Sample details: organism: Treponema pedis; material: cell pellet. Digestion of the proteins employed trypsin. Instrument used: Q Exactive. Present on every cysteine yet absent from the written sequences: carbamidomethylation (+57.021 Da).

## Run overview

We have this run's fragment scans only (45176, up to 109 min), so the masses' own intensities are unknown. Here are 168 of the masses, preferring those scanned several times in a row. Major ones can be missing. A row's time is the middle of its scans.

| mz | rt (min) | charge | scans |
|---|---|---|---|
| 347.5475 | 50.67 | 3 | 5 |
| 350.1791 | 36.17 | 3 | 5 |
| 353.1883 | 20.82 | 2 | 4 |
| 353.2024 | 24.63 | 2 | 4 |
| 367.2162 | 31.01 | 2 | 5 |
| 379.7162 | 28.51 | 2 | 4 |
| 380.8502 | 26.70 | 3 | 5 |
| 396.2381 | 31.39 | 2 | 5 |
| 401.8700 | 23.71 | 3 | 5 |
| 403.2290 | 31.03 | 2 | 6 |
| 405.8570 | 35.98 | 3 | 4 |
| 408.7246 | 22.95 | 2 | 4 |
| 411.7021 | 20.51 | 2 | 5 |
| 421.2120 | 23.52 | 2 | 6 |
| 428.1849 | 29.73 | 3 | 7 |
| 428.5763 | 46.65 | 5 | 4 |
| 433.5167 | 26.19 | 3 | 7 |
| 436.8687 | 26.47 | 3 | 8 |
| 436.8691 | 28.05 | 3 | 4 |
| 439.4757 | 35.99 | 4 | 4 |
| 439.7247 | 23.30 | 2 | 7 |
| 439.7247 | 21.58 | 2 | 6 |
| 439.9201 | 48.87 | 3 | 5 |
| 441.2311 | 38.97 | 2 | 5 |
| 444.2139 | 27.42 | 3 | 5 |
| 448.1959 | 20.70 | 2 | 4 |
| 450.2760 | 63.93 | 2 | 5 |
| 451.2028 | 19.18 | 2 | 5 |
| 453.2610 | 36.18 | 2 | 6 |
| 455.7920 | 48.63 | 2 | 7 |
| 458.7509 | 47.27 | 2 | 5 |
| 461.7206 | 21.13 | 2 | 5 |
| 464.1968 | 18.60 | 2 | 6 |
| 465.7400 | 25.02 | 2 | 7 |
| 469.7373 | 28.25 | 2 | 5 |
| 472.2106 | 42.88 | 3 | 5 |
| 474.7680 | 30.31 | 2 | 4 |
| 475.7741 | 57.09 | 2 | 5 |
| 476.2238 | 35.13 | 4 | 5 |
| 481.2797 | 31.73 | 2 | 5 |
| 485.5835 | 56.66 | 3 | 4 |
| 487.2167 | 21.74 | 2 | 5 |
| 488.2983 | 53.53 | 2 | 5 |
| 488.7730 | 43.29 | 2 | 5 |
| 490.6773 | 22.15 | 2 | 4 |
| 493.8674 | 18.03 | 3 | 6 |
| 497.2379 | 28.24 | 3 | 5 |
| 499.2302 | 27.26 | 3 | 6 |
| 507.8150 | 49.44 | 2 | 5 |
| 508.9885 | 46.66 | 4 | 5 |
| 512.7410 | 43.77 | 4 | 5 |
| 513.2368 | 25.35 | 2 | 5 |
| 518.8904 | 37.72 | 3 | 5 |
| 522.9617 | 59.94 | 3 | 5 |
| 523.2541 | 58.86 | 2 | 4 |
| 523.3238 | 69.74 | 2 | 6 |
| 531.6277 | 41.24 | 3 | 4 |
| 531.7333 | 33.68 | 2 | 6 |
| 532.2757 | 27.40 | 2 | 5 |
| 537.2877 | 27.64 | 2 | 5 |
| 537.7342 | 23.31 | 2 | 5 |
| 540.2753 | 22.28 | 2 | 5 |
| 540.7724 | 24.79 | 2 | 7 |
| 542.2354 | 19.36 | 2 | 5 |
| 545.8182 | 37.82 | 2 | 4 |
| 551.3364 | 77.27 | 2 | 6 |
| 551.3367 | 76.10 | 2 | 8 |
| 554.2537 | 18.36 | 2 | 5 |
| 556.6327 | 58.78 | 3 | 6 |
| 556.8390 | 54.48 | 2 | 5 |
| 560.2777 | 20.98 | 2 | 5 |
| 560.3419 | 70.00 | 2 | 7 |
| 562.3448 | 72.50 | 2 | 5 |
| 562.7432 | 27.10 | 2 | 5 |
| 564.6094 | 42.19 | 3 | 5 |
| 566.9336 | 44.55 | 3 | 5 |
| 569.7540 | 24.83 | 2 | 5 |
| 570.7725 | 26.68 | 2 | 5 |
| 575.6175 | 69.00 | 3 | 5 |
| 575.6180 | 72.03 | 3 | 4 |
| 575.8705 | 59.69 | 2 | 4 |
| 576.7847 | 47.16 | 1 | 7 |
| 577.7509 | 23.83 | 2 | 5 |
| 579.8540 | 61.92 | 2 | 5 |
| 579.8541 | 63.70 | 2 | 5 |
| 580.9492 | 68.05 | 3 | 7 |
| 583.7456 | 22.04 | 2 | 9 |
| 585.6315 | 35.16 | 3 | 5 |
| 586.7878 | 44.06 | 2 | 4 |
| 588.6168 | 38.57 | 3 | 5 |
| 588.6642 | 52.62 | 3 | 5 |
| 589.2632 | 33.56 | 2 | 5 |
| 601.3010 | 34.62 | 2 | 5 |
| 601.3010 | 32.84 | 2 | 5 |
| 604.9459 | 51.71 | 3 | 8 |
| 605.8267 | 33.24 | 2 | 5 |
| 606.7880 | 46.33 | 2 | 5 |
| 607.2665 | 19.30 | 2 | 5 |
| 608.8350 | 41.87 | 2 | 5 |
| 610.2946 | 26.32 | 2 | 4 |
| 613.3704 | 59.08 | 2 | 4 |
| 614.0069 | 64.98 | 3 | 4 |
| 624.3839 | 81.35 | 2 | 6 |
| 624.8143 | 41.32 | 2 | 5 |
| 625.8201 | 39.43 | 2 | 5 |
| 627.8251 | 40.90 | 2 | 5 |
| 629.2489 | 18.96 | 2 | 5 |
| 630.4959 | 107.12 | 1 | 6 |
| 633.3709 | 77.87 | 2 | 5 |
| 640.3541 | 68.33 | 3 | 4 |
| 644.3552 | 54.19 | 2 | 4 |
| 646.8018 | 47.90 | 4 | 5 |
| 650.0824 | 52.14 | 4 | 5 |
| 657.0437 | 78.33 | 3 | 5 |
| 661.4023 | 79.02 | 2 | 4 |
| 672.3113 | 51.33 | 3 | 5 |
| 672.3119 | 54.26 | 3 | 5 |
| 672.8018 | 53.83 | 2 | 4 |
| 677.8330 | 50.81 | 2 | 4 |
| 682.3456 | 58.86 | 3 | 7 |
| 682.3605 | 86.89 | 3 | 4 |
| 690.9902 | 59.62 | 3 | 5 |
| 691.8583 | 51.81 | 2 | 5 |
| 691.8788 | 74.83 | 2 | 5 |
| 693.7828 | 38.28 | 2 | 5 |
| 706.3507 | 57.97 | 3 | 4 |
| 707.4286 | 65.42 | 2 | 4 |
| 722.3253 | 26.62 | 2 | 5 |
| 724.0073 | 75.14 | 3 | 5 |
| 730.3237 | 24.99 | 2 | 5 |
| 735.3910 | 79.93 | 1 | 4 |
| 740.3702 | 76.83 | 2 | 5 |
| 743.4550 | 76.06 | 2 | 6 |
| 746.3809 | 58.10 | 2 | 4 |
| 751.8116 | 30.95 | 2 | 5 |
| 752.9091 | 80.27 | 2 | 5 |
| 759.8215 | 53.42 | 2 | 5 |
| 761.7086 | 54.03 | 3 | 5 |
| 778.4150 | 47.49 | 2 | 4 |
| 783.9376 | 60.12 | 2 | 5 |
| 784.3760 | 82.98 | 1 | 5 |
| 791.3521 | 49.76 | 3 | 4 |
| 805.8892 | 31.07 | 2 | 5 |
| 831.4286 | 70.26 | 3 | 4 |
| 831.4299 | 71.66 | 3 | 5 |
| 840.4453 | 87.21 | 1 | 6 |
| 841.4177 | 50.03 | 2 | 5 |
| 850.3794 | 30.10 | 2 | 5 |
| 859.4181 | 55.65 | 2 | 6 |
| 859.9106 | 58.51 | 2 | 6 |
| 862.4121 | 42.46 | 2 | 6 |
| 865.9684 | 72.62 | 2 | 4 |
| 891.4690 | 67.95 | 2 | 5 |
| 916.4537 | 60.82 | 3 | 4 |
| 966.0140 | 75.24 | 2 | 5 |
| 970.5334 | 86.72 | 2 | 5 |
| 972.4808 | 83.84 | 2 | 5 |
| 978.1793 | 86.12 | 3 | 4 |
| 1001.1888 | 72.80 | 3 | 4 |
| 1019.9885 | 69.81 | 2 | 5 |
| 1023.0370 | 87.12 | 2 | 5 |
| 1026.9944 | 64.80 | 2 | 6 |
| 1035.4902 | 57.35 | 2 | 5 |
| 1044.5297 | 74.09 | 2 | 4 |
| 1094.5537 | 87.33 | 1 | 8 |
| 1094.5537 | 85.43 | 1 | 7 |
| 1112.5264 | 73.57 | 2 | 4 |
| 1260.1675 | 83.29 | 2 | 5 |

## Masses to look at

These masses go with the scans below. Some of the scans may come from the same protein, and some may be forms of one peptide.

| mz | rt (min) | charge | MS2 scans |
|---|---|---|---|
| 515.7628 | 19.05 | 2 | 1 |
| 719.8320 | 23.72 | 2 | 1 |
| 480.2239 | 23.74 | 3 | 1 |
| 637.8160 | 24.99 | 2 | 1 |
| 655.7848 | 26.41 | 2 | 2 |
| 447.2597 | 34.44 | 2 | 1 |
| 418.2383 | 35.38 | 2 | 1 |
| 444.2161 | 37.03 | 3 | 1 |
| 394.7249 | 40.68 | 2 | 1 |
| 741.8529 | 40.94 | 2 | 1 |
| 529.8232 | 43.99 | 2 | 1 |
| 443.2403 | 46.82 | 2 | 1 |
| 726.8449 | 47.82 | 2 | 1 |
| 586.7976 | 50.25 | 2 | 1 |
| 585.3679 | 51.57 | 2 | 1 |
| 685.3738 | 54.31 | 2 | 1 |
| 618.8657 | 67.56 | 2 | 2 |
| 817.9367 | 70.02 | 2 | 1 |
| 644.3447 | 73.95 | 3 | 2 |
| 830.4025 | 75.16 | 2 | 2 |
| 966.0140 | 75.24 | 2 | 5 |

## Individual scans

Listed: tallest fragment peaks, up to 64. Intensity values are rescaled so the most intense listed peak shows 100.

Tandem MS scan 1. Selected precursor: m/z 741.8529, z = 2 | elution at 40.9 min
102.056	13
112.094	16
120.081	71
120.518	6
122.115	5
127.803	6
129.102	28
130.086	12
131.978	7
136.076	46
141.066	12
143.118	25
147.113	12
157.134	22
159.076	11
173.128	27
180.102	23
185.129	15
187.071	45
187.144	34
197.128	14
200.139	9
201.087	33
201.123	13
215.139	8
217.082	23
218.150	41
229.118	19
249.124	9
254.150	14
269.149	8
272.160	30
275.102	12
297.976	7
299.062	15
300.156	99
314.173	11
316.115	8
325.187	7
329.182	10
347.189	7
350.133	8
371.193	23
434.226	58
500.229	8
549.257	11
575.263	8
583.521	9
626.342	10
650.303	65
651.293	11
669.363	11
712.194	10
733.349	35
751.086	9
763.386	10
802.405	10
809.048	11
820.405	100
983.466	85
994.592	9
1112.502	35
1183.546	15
Explained peaks:
immonium E 102.056
y1-18 129.102
y1-17 130.086
immonium Y 136.076
y1 147.113
internal LA-28 157.134
a2 159.076
internal LA 185.129
b2 187.071
internal IT-28 187.144
internal IT-18 197.128
y2-18 200.139
internal AE 201.087
y2-17 201.123
internal IT 215.139
internal TD 217.082
y2 218.150
internal DL 229.118
a3 272.160
b3 300.156
internal LAE 314.173
y3-18 329.182
y3 347.189
internal EYG 350.133
b4 371.193
y4 434.226
b5 500.229
y5 549.257
y6 650.303
precursor-17^2 733.349
y7 763.386
y8-18 802.405
y8 820.405
y9 983.466
y10 1112.502
y11 1183.546
Suggested sequence: ADLAEYGITDSEAK, 99%
Protein: Mannosyltransferase (TPE_2273, S5ZQ25, Treponema pedis)

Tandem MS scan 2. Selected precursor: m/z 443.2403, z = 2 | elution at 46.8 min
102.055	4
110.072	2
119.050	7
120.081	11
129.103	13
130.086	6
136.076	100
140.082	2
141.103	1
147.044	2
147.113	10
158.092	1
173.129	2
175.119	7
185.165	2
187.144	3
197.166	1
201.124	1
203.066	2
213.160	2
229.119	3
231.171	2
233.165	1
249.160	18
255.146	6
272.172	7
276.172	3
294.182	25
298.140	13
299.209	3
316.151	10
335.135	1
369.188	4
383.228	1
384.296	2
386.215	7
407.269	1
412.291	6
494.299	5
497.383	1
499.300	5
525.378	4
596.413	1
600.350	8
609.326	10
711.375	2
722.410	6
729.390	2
Explained peaks:
immonium F 120.081
y1-18 129.103
y1-17 130.086
immonium Y 136.076
y1 147.113
internal SI-28 173.129
internal SI 201.124
internal DS 203.066
internal LD 229.119
a2 249.160
y2-18 276.172
y2 294.182
internal LDS-18 298.140
internal LDS 316.151
y3 407.269
y4 494.299
y5 609.326
y6 722.410
Suggested sequence: YLDSIFK, 98%
Protein: Mannosyltransferase (TPE_2273, S5ZQ25, Treponema pedis)
Probably mixed in: KGLLLAETLNPR (3+), giving y1 175.119, y2 272.172, b3 299.209, y3 386.215, b4 412.291, y4 499.300, b5 525.378, b6 596.413, y5 600.350, y6 729.390

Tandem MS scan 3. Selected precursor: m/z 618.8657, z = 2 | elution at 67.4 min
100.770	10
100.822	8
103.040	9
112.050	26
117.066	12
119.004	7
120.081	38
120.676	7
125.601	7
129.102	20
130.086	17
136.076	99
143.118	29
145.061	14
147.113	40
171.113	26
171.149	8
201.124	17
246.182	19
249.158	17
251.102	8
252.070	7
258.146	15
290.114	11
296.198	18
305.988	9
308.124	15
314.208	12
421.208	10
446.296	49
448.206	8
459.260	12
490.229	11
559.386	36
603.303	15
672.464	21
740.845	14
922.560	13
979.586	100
Explained peaks:
a2 117.066
y1-18 129.102
y1-17 130.086
immonium Y 136.076
internal GI-28 143.118
b2 145.061
y1 147.113
internal GI 171.113
internal LS 201.124
y2 246.182
internal SY 251.102
b3 258.146
internal GSY-18 290.114
internal ILS-18 296.198
internal GSY 308.124
internal ILS 314.208
internal IGSY 421.208
y4 446.296
y5 559.386
y6 672.464
y8 922.560
y9 979.586
Suggested sequence: SGIGSYILSLVK, 99%
Protein: Mannosyltransferase (TPE_2273, S5ZQ25, Treponema pedis)

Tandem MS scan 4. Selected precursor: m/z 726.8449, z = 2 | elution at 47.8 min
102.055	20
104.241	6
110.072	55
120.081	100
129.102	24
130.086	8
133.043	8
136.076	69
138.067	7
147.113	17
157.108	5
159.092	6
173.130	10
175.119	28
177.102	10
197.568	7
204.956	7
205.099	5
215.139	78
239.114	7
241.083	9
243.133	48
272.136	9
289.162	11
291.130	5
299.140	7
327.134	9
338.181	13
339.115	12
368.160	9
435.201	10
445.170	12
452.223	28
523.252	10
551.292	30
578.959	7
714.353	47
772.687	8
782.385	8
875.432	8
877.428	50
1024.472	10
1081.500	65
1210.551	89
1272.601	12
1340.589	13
Explained peaks:
immonium E 102.055
immonium F 120.081
immonium Y 136.076
y1-18 157.108
y1 175.119
a2 215.139
b2 243.133
y2-17 272.136
y2 289.162
internal YY-28 299.140
internal YY 327.134
internal GFY 368.160
y3-17 435.201
y3 452.223
y4 551.292
y5 714.353
y6 877.428
y7 1024.472
y8 1081.500
y9 1210.551
Suggested sequence: IEEGFYYVYNR, 99%
Protein: MFS transporter (TPE_0670, S6A323, Treponema pedis)

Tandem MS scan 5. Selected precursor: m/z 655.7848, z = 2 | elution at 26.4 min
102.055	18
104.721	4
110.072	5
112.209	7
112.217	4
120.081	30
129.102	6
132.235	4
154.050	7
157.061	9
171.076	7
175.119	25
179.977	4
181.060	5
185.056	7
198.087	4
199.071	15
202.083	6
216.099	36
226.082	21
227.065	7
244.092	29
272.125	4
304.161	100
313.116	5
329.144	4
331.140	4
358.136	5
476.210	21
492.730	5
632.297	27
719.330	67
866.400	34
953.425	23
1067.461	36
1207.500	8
Explained peaks:
immonium E 102.055
immonium F 120.081
y1 175.119
internal NS 202.083
a2 216.099
b2-18 226.082
b2-17 227.065
b2 244.092
internal VGD 272.125
y2 304.161
internal GVGD 329.144
b3 358.136
y4 476.210
y6 632.297
y7 719.330
y8 866.400
y9 953.425
y10 1067.461
Suggested sequence: NENSFSGVGDER, 99%
Protein: YeeE/YedE family integral membrane protein (TPE_2674, S6A583, Treponema pedis)

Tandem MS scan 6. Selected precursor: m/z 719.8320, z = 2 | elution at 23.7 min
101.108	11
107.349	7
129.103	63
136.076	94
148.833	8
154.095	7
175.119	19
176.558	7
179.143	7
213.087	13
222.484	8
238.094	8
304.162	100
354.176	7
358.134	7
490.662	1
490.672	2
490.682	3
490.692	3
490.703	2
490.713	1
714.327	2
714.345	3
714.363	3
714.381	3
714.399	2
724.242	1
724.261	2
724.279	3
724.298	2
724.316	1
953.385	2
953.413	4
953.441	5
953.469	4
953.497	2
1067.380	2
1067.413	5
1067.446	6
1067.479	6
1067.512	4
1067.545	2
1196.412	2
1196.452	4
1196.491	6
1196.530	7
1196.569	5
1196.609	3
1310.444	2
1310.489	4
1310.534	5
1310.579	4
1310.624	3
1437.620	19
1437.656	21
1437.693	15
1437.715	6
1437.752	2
Compared with scan 5, this peptide measures about 128.09 Da heavier. Recurring here: that scan's y1, y2, y9 and y10.
Explained peaks:
a1 101.108
y1 175.119
y2 304.162
b3-18 354.176
y9 953.441
y10 1067.479
y11 1196.530
y12 1310.579
Suggested sequence: KNENSFSGVGDER, 99%
Protein: YeeE/YedE family integral membrane protein (TPE_2674, S6A583, Treponema pedis)

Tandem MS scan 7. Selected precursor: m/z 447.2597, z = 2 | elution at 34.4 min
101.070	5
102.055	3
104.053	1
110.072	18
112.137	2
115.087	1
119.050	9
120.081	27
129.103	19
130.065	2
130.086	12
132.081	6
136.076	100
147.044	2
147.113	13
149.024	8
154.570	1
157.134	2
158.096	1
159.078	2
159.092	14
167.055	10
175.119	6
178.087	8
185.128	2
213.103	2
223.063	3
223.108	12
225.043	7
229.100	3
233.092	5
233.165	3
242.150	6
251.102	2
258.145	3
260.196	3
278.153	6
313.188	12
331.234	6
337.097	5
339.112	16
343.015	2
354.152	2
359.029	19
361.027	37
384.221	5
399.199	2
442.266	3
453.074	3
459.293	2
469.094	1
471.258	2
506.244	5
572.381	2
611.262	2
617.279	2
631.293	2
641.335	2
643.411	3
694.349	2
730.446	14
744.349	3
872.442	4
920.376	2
Explained peaks:
immonium Q 101.070
y1-18 129.103
y1-17 130.086
immonium Y 136.076
y1 147.113
a2 223.108
b2-18 233.092
b2 251.102
y2 260.196
internal ALQ 313.188
y3 331.234
internal ALQA 384.221
y4-17 442.266
y4 459.293
y5 572.381
y6 643.411
y7 730.446
Suggested sequence: YSALQALK, 99%
Protein: MFS transporter (TPE_0670, S6A323, Treponema pedis)

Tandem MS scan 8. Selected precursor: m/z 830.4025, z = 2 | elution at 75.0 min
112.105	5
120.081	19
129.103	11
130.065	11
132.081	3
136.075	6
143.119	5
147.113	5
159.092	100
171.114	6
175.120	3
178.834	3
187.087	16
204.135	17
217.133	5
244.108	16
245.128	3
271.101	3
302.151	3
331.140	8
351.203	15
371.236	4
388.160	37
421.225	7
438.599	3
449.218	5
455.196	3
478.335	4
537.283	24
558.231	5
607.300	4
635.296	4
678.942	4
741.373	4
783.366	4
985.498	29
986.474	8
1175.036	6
Explained peaks:
immonium F 120.081
y1-18 129.103
y1 147.113
immonium W 159.092
y2 204.135
internal PF-28 217.133
internal GW 244.108
internal PF 245.128
internal PFG 302.151
b3 331.140
y3 351.203
b4 388.160
internal PFGF 449.218
y4 537.283
internal PFGFW 635.296
y6 741.373
y8 985.498
Suggested sequence: SGWGVSTPFGFWFGK, 99%
Protein: YeeE/YedE family integral membrane protein (TPE_2674, S6A583, Treponema pedis)

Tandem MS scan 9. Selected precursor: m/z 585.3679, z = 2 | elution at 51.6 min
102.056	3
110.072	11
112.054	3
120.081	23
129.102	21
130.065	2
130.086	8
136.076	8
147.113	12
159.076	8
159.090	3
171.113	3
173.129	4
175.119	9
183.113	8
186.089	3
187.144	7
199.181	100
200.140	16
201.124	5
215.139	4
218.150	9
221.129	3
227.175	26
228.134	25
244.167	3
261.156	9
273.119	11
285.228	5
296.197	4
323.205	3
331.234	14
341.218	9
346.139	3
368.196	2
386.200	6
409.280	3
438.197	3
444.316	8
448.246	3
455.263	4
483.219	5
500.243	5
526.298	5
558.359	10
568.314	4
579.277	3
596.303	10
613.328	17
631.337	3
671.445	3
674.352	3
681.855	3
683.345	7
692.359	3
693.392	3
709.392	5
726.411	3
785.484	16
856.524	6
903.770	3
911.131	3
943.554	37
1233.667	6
Explained peaks:
y1-18 129.102
y1-17 130.086
y1 147.113
internal SA 159.076
internal AN 186.089
a2 199.181
y2-18 200.140
y2-17 201.124
y2 218.150
b2 227.175
internal NL 228.134
internal SAN 273.119
b3-18 296.197
y3 331.234
internal LNL 341.218
internal LSAN 386.200
y4 444.316
internal NLNL 455.263
y5 558.359
y6 671.445
b7-17 709.392
b7 726.411
y7 785.484
y8 856.524
y9 943.554
Suggested sequence: LLSANLNLLAK, 99%
Protein: Mannosyltransferase (TPE_2273, S5ZQ25, Treponema pedis)

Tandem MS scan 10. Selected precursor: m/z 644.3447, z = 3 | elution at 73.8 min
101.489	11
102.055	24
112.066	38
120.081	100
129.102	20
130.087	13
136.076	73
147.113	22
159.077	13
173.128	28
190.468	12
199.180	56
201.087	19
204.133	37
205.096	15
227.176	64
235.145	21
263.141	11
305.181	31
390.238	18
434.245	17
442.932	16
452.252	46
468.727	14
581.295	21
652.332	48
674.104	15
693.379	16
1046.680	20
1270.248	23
Explained peaks:
immonium E 102.055
immonium F 120.081
y1-18 129.102
y1-17 130.087
immonium Y 136.076
y1 147.113
internal SA 159.077
a2 199.180
internal AE 201.087
y2 204.133
internal FG 205.096
b2 227.176
internal YV-28 235.145
internal YV 263.141
y3 305.181
b3 390.238
y4-18 434.245
y4 452.252
y5 581.295
y6 652.332
Suggested sequence: LLYVFGVSAESLAEFTGK, 90%
Protein: YeeE/YedE family integral membrane protein (TPE_2674, S6A583, Treponema pedis)

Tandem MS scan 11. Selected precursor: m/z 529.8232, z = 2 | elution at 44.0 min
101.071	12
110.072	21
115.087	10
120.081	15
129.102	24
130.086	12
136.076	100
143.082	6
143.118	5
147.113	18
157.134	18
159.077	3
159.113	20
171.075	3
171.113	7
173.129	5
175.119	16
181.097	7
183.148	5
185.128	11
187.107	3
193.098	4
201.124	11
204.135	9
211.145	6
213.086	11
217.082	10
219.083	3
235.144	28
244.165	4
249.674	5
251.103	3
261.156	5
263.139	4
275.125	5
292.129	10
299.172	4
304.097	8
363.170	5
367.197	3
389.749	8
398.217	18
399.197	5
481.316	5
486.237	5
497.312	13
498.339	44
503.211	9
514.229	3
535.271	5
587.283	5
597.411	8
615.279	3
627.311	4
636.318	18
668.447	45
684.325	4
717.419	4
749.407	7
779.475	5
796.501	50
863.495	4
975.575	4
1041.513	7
Explained peaks:
immonium Q 101.071
immonium Y 136.076
internal AV-28 143.118
internal AV 171.113
y1 175.119
internal PL-28 183.148
internal PL 211.145
a2 235.144
y4^2 249.674
b2 263.139
internal YQ 292.129
internal QAV 299.172
y4-17 481.316
y4 498.339
y5 597.411
y6 668.447
y7-17 779.475
y7 796.501
Suggested sequence: VYQAVPLLR, 99%
Protein: MFS transporter (TPE_0670, S6A323, Treponema pedis)
Probably mixed in: TPDMGILIITHHNK (3+), giving y1 147.113, y2 261.156, y3 398.217, y4 535.271, b6 615.279, y5 636.318, y6 749.407, y8 975.575

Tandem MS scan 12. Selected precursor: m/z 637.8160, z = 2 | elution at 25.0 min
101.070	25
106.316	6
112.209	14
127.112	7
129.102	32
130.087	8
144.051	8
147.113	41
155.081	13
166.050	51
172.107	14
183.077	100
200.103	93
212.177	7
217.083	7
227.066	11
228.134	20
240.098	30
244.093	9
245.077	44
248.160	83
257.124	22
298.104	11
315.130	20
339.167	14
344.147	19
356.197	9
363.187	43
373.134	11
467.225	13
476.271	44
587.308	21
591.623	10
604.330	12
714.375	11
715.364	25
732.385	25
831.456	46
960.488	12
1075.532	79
Explained peaks:
immonium Q 101.070
y1-18 129.102
y1-17 130.087
y1 147.113
a2 172.107
b2-17 183.077
b2 200.103
internal DT 217.083
internal DE-18 227.066
internal VQ 228.134
internal QD 244.093
internal DE 245.077
y2 248.160
internal QQ 257.124
b3-17 298.104
b3 315.130
internal DEV 344.147
y3 363.187
internal QDE 373.134
y4 476.271
y5-17 587.308
y5 604.330
y6-18 714.375
y6-17 715.364
y6 732.385
y7 831.456
y9 1075.532
Suggested sequence: AQDEVQQLDTK, 99%
Protein: YeeE/YedE family integral membrane protein (TPE_2674, S6A583, Treponema pedis)

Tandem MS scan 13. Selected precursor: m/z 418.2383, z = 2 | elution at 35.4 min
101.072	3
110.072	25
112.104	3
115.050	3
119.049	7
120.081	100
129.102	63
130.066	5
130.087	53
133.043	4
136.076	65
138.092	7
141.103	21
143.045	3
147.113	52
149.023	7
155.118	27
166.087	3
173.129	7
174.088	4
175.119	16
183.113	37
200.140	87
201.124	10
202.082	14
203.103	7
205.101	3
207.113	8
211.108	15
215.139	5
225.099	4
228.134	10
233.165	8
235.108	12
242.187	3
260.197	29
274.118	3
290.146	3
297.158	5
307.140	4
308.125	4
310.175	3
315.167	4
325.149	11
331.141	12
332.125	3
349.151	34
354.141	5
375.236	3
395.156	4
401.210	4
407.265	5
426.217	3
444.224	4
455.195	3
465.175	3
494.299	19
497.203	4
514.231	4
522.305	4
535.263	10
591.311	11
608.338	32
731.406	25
Explained peaks:
immonium F 120.081
y1-18 129.102
y1-17 130.087
y1 147.113
internal NS-28 174.088
a2 200.140
internal NS 202.082
internal SF-28 207.113
b2-17 211.108
b2 228.134
internal SF 235.108
y2-18 242.187
y2 260.197
internal LNS-18 297.158
internal LNS 315.167
b3-17 325.149
internal NSF-18 331.141
internal NSF 349.151
y3 407.265
y4 494.299
y5-17 591.311
y5 608.338
Suggested sequence: NLNSFIK, 90%
Protein: Mannosyltransferase (TPE_2273, S5ZQ25, Treponema pedis)

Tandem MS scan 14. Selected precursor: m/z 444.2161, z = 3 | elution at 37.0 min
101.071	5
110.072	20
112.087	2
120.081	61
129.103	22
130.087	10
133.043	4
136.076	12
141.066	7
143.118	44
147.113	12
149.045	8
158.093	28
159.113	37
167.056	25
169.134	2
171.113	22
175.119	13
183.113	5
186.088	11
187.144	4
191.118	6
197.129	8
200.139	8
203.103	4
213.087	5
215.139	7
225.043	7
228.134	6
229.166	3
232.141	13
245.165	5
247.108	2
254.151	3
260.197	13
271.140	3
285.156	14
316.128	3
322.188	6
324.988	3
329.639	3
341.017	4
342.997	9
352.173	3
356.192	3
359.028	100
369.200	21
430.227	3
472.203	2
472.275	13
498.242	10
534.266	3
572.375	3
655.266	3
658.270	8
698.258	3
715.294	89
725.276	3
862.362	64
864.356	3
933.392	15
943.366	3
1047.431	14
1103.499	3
Explained peaks:
immonium H 110.072
immonium R-17 112.087
immonium F 120.081
immonium C(cam) 133.043
a2 143.118
y1-17 158.093
b2 171.113
y1 175.119
internal NA 186.088
internal IN-28 200.139
internal IN 228.134
y2 232.141
internal GIN 285.156
y5^2 329.639
y3-17 352.173
internal GINA 356.192
y3 369.200
y4 498.242
y5 658.270
y6 715.294
y7 862.362
y8 933.392
y9 1047.431
Suggested sequence: IGINAFGCEHGR, 99%
Protein: Mannosyltransferase (TPE_2273, S5ZQ25, Treponema pedis)

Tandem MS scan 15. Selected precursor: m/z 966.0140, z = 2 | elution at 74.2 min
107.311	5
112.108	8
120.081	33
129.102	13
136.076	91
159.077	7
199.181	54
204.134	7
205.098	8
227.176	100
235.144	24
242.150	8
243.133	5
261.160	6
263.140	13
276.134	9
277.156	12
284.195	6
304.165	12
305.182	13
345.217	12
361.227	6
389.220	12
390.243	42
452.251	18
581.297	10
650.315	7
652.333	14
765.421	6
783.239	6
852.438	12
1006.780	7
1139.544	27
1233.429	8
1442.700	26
Same neutral mass as scan 10, in a different charge state and at about the same time. The peaks in common include scan 10's b2, b3, y2, y3, y4, y5 and y6.
Explained peaks:
immonium F 120.081
y1-18 129.102
immonium Y 136.076
internal SA 159.077
a2 199.181
y2 204.134
internal FG 205.098
b2 227.176
internal YV-28 235.144
internal YV 263.140
internal LY 277.156
internal VFG 304.165
y3 305.182
b3 390.243
y4 452.251
y5 581.297
y6 652.333
y7 765.421
y8 852.438
y11 1139.544
y14 1442.700
Suggested sequence: LLYVFGVSAESLAEFTGK, 99%
Protein: YeeE/YedE family integral membrane protein (TPE_2674, S6A583, Treponema pedis)

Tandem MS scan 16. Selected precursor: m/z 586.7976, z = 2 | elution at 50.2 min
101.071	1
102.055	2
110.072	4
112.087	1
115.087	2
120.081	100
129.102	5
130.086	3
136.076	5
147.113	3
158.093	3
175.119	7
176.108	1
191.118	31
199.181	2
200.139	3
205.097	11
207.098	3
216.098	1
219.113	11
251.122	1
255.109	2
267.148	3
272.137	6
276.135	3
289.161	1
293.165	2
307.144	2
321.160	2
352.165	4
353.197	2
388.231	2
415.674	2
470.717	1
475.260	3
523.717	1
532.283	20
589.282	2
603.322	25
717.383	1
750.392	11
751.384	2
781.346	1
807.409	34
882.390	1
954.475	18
Explained peaks:
immonium R-17 112.087
immonium F 120.081
y1-17 158.093
y1 175.119
a2 191.118
internal FG 205.097
internal AGS 216.098
b2 219.113
y2-17 272.137
internal GFA 276.135
y2 289.161
internal FFG 352.165
y3 388.231
y4 475.260
y5 532.283
y6 603.322
y7 750.392
y8 807.409
y9 954.475
Suggested sequence: AFFGFAGSVNR, 99%
Protein: YeeE/YedE family integral membrane protein (TPE_2674, S6A583, Treponema pedis)

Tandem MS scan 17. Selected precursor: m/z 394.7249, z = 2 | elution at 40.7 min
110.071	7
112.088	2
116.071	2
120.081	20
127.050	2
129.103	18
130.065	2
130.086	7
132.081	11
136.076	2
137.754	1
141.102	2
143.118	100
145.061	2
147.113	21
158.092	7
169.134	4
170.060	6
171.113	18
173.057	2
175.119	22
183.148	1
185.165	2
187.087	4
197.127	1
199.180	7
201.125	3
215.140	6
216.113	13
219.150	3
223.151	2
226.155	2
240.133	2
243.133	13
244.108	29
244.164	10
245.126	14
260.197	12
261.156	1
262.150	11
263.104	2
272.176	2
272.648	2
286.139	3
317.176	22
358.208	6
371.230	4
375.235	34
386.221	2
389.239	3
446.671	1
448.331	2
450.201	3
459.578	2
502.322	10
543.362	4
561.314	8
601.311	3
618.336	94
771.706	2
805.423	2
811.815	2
Explained peaks:
immonium R-17 112.088
a2 143.118
y1-17 158.092
b2 171.113
y1 175.119
internal IS 201.125
internal GW-28 216.113
internal GW 244.108
y2-17 245.126
y2 262.150
y4-17^2 272.648
y3-17 358.208
y3 375.235
y4 561.314
y5-17 601.311
y5 618.336
Suggested sequence: GLGWISR, 99%
Protein: Mannosyltransferase (TPE_2273, S5ZQ25, Treponema pedis)

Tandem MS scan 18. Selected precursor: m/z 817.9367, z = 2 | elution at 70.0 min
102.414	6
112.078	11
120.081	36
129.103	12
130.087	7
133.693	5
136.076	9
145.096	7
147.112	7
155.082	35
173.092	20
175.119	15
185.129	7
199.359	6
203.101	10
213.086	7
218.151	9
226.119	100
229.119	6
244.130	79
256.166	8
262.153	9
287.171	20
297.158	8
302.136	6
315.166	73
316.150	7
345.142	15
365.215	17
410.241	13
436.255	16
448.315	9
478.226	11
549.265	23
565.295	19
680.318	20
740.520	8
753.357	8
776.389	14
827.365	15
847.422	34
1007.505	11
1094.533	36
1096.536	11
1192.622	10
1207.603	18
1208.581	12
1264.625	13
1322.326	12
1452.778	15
Explained peaks:
immonium F 120.081
y1-18 129.103
y1-17 130.087
a2 145.096
y1 147.112
b2-18 155.082
b2 173.092
internal AI 185.129
y2 218.151
b3-18 226.119
internal LD 229.119
b3 244.130
internal AAI 256.166
a4 287.171
b4-18 297.158
internal SDV 302.136
b4 315.166
internal LSD 316.150
y3 365.215
b5-18 410.241
y4 436.255
y5 565.295
y6 680.318
y7-17 776.389
y9 1007.505
y10 1094.533
y11 1207.603
Suggested sequence: ATAAILSDVLDEAFAK, 99%
Protein: MFS transporter (TPE_0670, S6A323, Treponema pedis)
Probably mixed in: TENLEFGTGAVAAMTLAQVASESR (3+), giving y1 175.119, y2 262.153, b3 345.142, y4 478.226, y5 549.265, y8 847.422

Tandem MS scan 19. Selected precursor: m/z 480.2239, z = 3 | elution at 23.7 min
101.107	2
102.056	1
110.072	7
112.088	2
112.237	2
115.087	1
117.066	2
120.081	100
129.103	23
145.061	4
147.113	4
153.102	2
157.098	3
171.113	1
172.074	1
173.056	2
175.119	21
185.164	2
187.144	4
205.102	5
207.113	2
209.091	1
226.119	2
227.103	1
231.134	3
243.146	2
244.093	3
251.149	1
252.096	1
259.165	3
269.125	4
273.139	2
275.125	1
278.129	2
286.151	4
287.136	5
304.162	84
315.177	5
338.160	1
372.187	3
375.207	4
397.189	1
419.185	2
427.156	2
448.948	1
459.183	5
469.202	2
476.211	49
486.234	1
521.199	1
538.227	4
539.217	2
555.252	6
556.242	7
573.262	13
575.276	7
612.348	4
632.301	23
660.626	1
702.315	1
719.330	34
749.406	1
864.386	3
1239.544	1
Against scan 5, this peptide measures about 128.09 Da heavier. Shared peaks include scan 5's y1, y2, y4, y6 and y7. Shifted by that mass: that scan's b2 to 372.187 (b3 here), b3 to 486.234 (b4 here).
Explained peaks:
a1 101.107
immonium E 102.056
immonium R-17 112.088
internal SG-28 117.066
immonium F 120.081
internal GV-28 129.103
internal SG 145.061
internal GV 157.098
internal GD 173.056
y1 175.119
b2-17 226.119
b2 243.146
internal NE 244.093
b5-18^2 278.129
y2-18 286.151
b5^2 287.136
y2 304.162
b3 372.187
y3 419.185
y4-17 459.183
b4-17 469.202
y4 476.211
b4 486.234
b5-18 555.252
b5-17 556.242
b5 573.262
y5 575.276
y6 632.301
b6-18 702.315
y7 719.330
b8 864.386
Suggested sequence: KNENSFSGVGDER, 99%
Protein: YeeE/YedE family integral membrane protein (TPE_2674, S6A583, Treponema pedis)

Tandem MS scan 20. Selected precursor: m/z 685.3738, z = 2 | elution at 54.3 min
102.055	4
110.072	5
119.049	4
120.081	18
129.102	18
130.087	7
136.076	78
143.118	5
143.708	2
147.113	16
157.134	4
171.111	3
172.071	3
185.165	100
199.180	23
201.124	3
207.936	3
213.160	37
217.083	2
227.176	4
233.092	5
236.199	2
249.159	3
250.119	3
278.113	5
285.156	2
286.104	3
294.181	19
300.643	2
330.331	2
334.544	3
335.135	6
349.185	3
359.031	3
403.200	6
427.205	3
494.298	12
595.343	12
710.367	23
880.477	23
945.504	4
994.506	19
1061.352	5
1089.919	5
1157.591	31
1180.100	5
Explained peaks:
immonium F 120.081
y1-18 129.102
y1-17 130.087
immonium Y 136.076
internal GI-28 143.118
y1 147.113
internal GI 171.111
internal NG 172.071
a2 185.165
internal SL 201.124
b2 213.160
internal DT 217.083
internal YN-28 250.119
internal YN 278.113
internal NGI 285.156
y2 294.181
internal YNG 335.135
y4 494.298
y5 595.343
y6 710.367
y8 880.477
y10 1157.591
Suggested sequence: VIYNGIDTSLFK, 99%
Protein: Mannosyltransferase (TPE_2273, S5ZQ25, Treponema pedis)

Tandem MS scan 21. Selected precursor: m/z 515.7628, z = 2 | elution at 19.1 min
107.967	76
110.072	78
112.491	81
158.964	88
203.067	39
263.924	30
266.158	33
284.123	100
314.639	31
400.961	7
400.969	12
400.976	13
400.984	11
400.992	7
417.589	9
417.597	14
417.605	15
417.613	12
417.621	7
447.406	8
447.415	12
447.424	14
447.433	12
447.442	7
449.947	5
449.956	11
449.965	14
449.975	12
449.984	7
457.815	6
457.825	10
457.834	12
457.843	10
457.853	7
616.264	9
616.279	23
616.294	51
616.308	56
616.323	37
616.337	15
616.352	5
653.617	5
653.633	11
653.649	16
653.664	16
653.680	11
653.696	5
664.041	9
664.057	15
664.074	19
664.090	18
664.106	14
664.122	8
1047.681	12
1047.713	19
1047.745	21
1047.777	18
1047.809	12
Explained peaks:
immonium H 110.072
b2 203.067
b3-18 284.123
y6 616.308
Suggested sequence: DSVISTGSHK, 60%
Protein: YeeE/YedE family integral membrane protein (TPE_2674, S6A583, Treponema pedis), if the peptide is right

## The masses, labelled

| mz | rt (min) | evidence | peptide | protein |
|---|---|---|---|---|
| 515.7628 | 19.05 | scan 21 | DSVISTGSHK (uncertain) | YeeE/YedE family integral membrane protein (S6A583), if the peptide is right |
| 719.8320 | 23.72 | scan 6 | KNENSFSGVGDER | YeeE/YedE family integral membrane protein (S6A583) |
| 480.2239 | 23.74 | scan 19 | KNENSFSGVGDER | YeeE/YedE family integral membrane protein (S6A583) |
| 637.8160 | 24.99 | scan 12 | AQDEVQQLDTK | YeeE/YedE family integral membrane protein (S6A583) |
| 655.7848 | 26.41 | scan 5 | NENSFSGVGDER | YeeE/YedE family integral membrane protein (S6A583) |
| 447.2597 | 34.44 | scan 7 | YSALQALK | MFS transporter (S6A323) |
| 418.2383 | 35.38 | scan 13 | NLNSFIK | Mannosyltransferase (S5ZQ25) |
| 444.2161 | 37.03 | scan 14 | IGINAFGCEHGR | Mannosyltransferase (S5ZQ25) |
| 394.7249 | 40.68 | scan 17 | GLGWISR | Mannosyltransferase (S5ZQ25) |
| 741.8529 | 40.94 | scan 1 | ADLAEYGITDSEAK | Mannosyltransferase (S5ZQ25) |
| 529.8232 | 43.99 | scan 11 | VYQAVPLLR | MFS transporter (S6A323) |
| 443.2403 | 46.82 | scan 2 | YLDSIFK | Mannosyltransferase (S5ZQ25) |
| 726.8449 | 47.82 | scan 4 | IEEGFYYVYNR | MFS transporter (S6A323) |
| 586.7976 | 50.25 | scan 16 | AFFGFAGSVNR | YeeE/YedE family integral membrane protein (S6A583) |
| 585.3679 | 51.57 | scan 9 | LLSANLNLLAK | Mannosyltransferase (S5ZQ25) |
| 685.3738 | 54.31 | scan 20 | VIYNGIDTSLFK | Mannosyltransferase (S5ZQ25) |
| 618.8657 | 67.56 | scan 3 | SGIGSYILSLVK | Mannosyltransferase (S5ZQ25) |
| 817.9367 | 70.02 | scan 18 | ATAAILSDVLDEAFAK | MFS transporter (S6A323) |
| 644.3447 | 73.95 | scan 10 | LLYVFGVSAESLAEFTGK | YeeE/YedE family integral membrane protein (S6A583) |
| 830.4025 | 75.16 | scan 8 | SGWGVSTPFGFWFGK | YeeE/YedE family integral membrane protein (S6A583) |
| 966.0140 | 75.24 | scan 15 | LLYVFGVSAESLAEFTGK | YeeE/YedE family integral membrane protein (S6A583) |

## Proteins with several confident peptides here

- Scans 1, 2, 3, 9, 13, 14, 17 and 20: 8 peptides of Mannosyltransferase (TPE_2273, S5ZQ25, Treponema pedis). These scans cover residues 3-26, 75-81, 112-122, 144-169, 345-351 and 364-370 of its 373 residues.
- Scans 4, 7, 11 and 18: 4 peptides of MFS transporter (TPE_0670, S6A323, Treponema pedis). These scans cover residues 518-525, 562-570, 659-669 and 676-691 of its 770 residues.
- Scans 5, 6, 8, 10, 12, 15, 16 and 19: 6 peptides of YeeE/YedE family integral membrane protein (TPE_2674, S6A583, Treponema pedis). These scans cover residues 71-81, 237-260 and 300-332 of its 443 residues. Scan 21 may belong here too.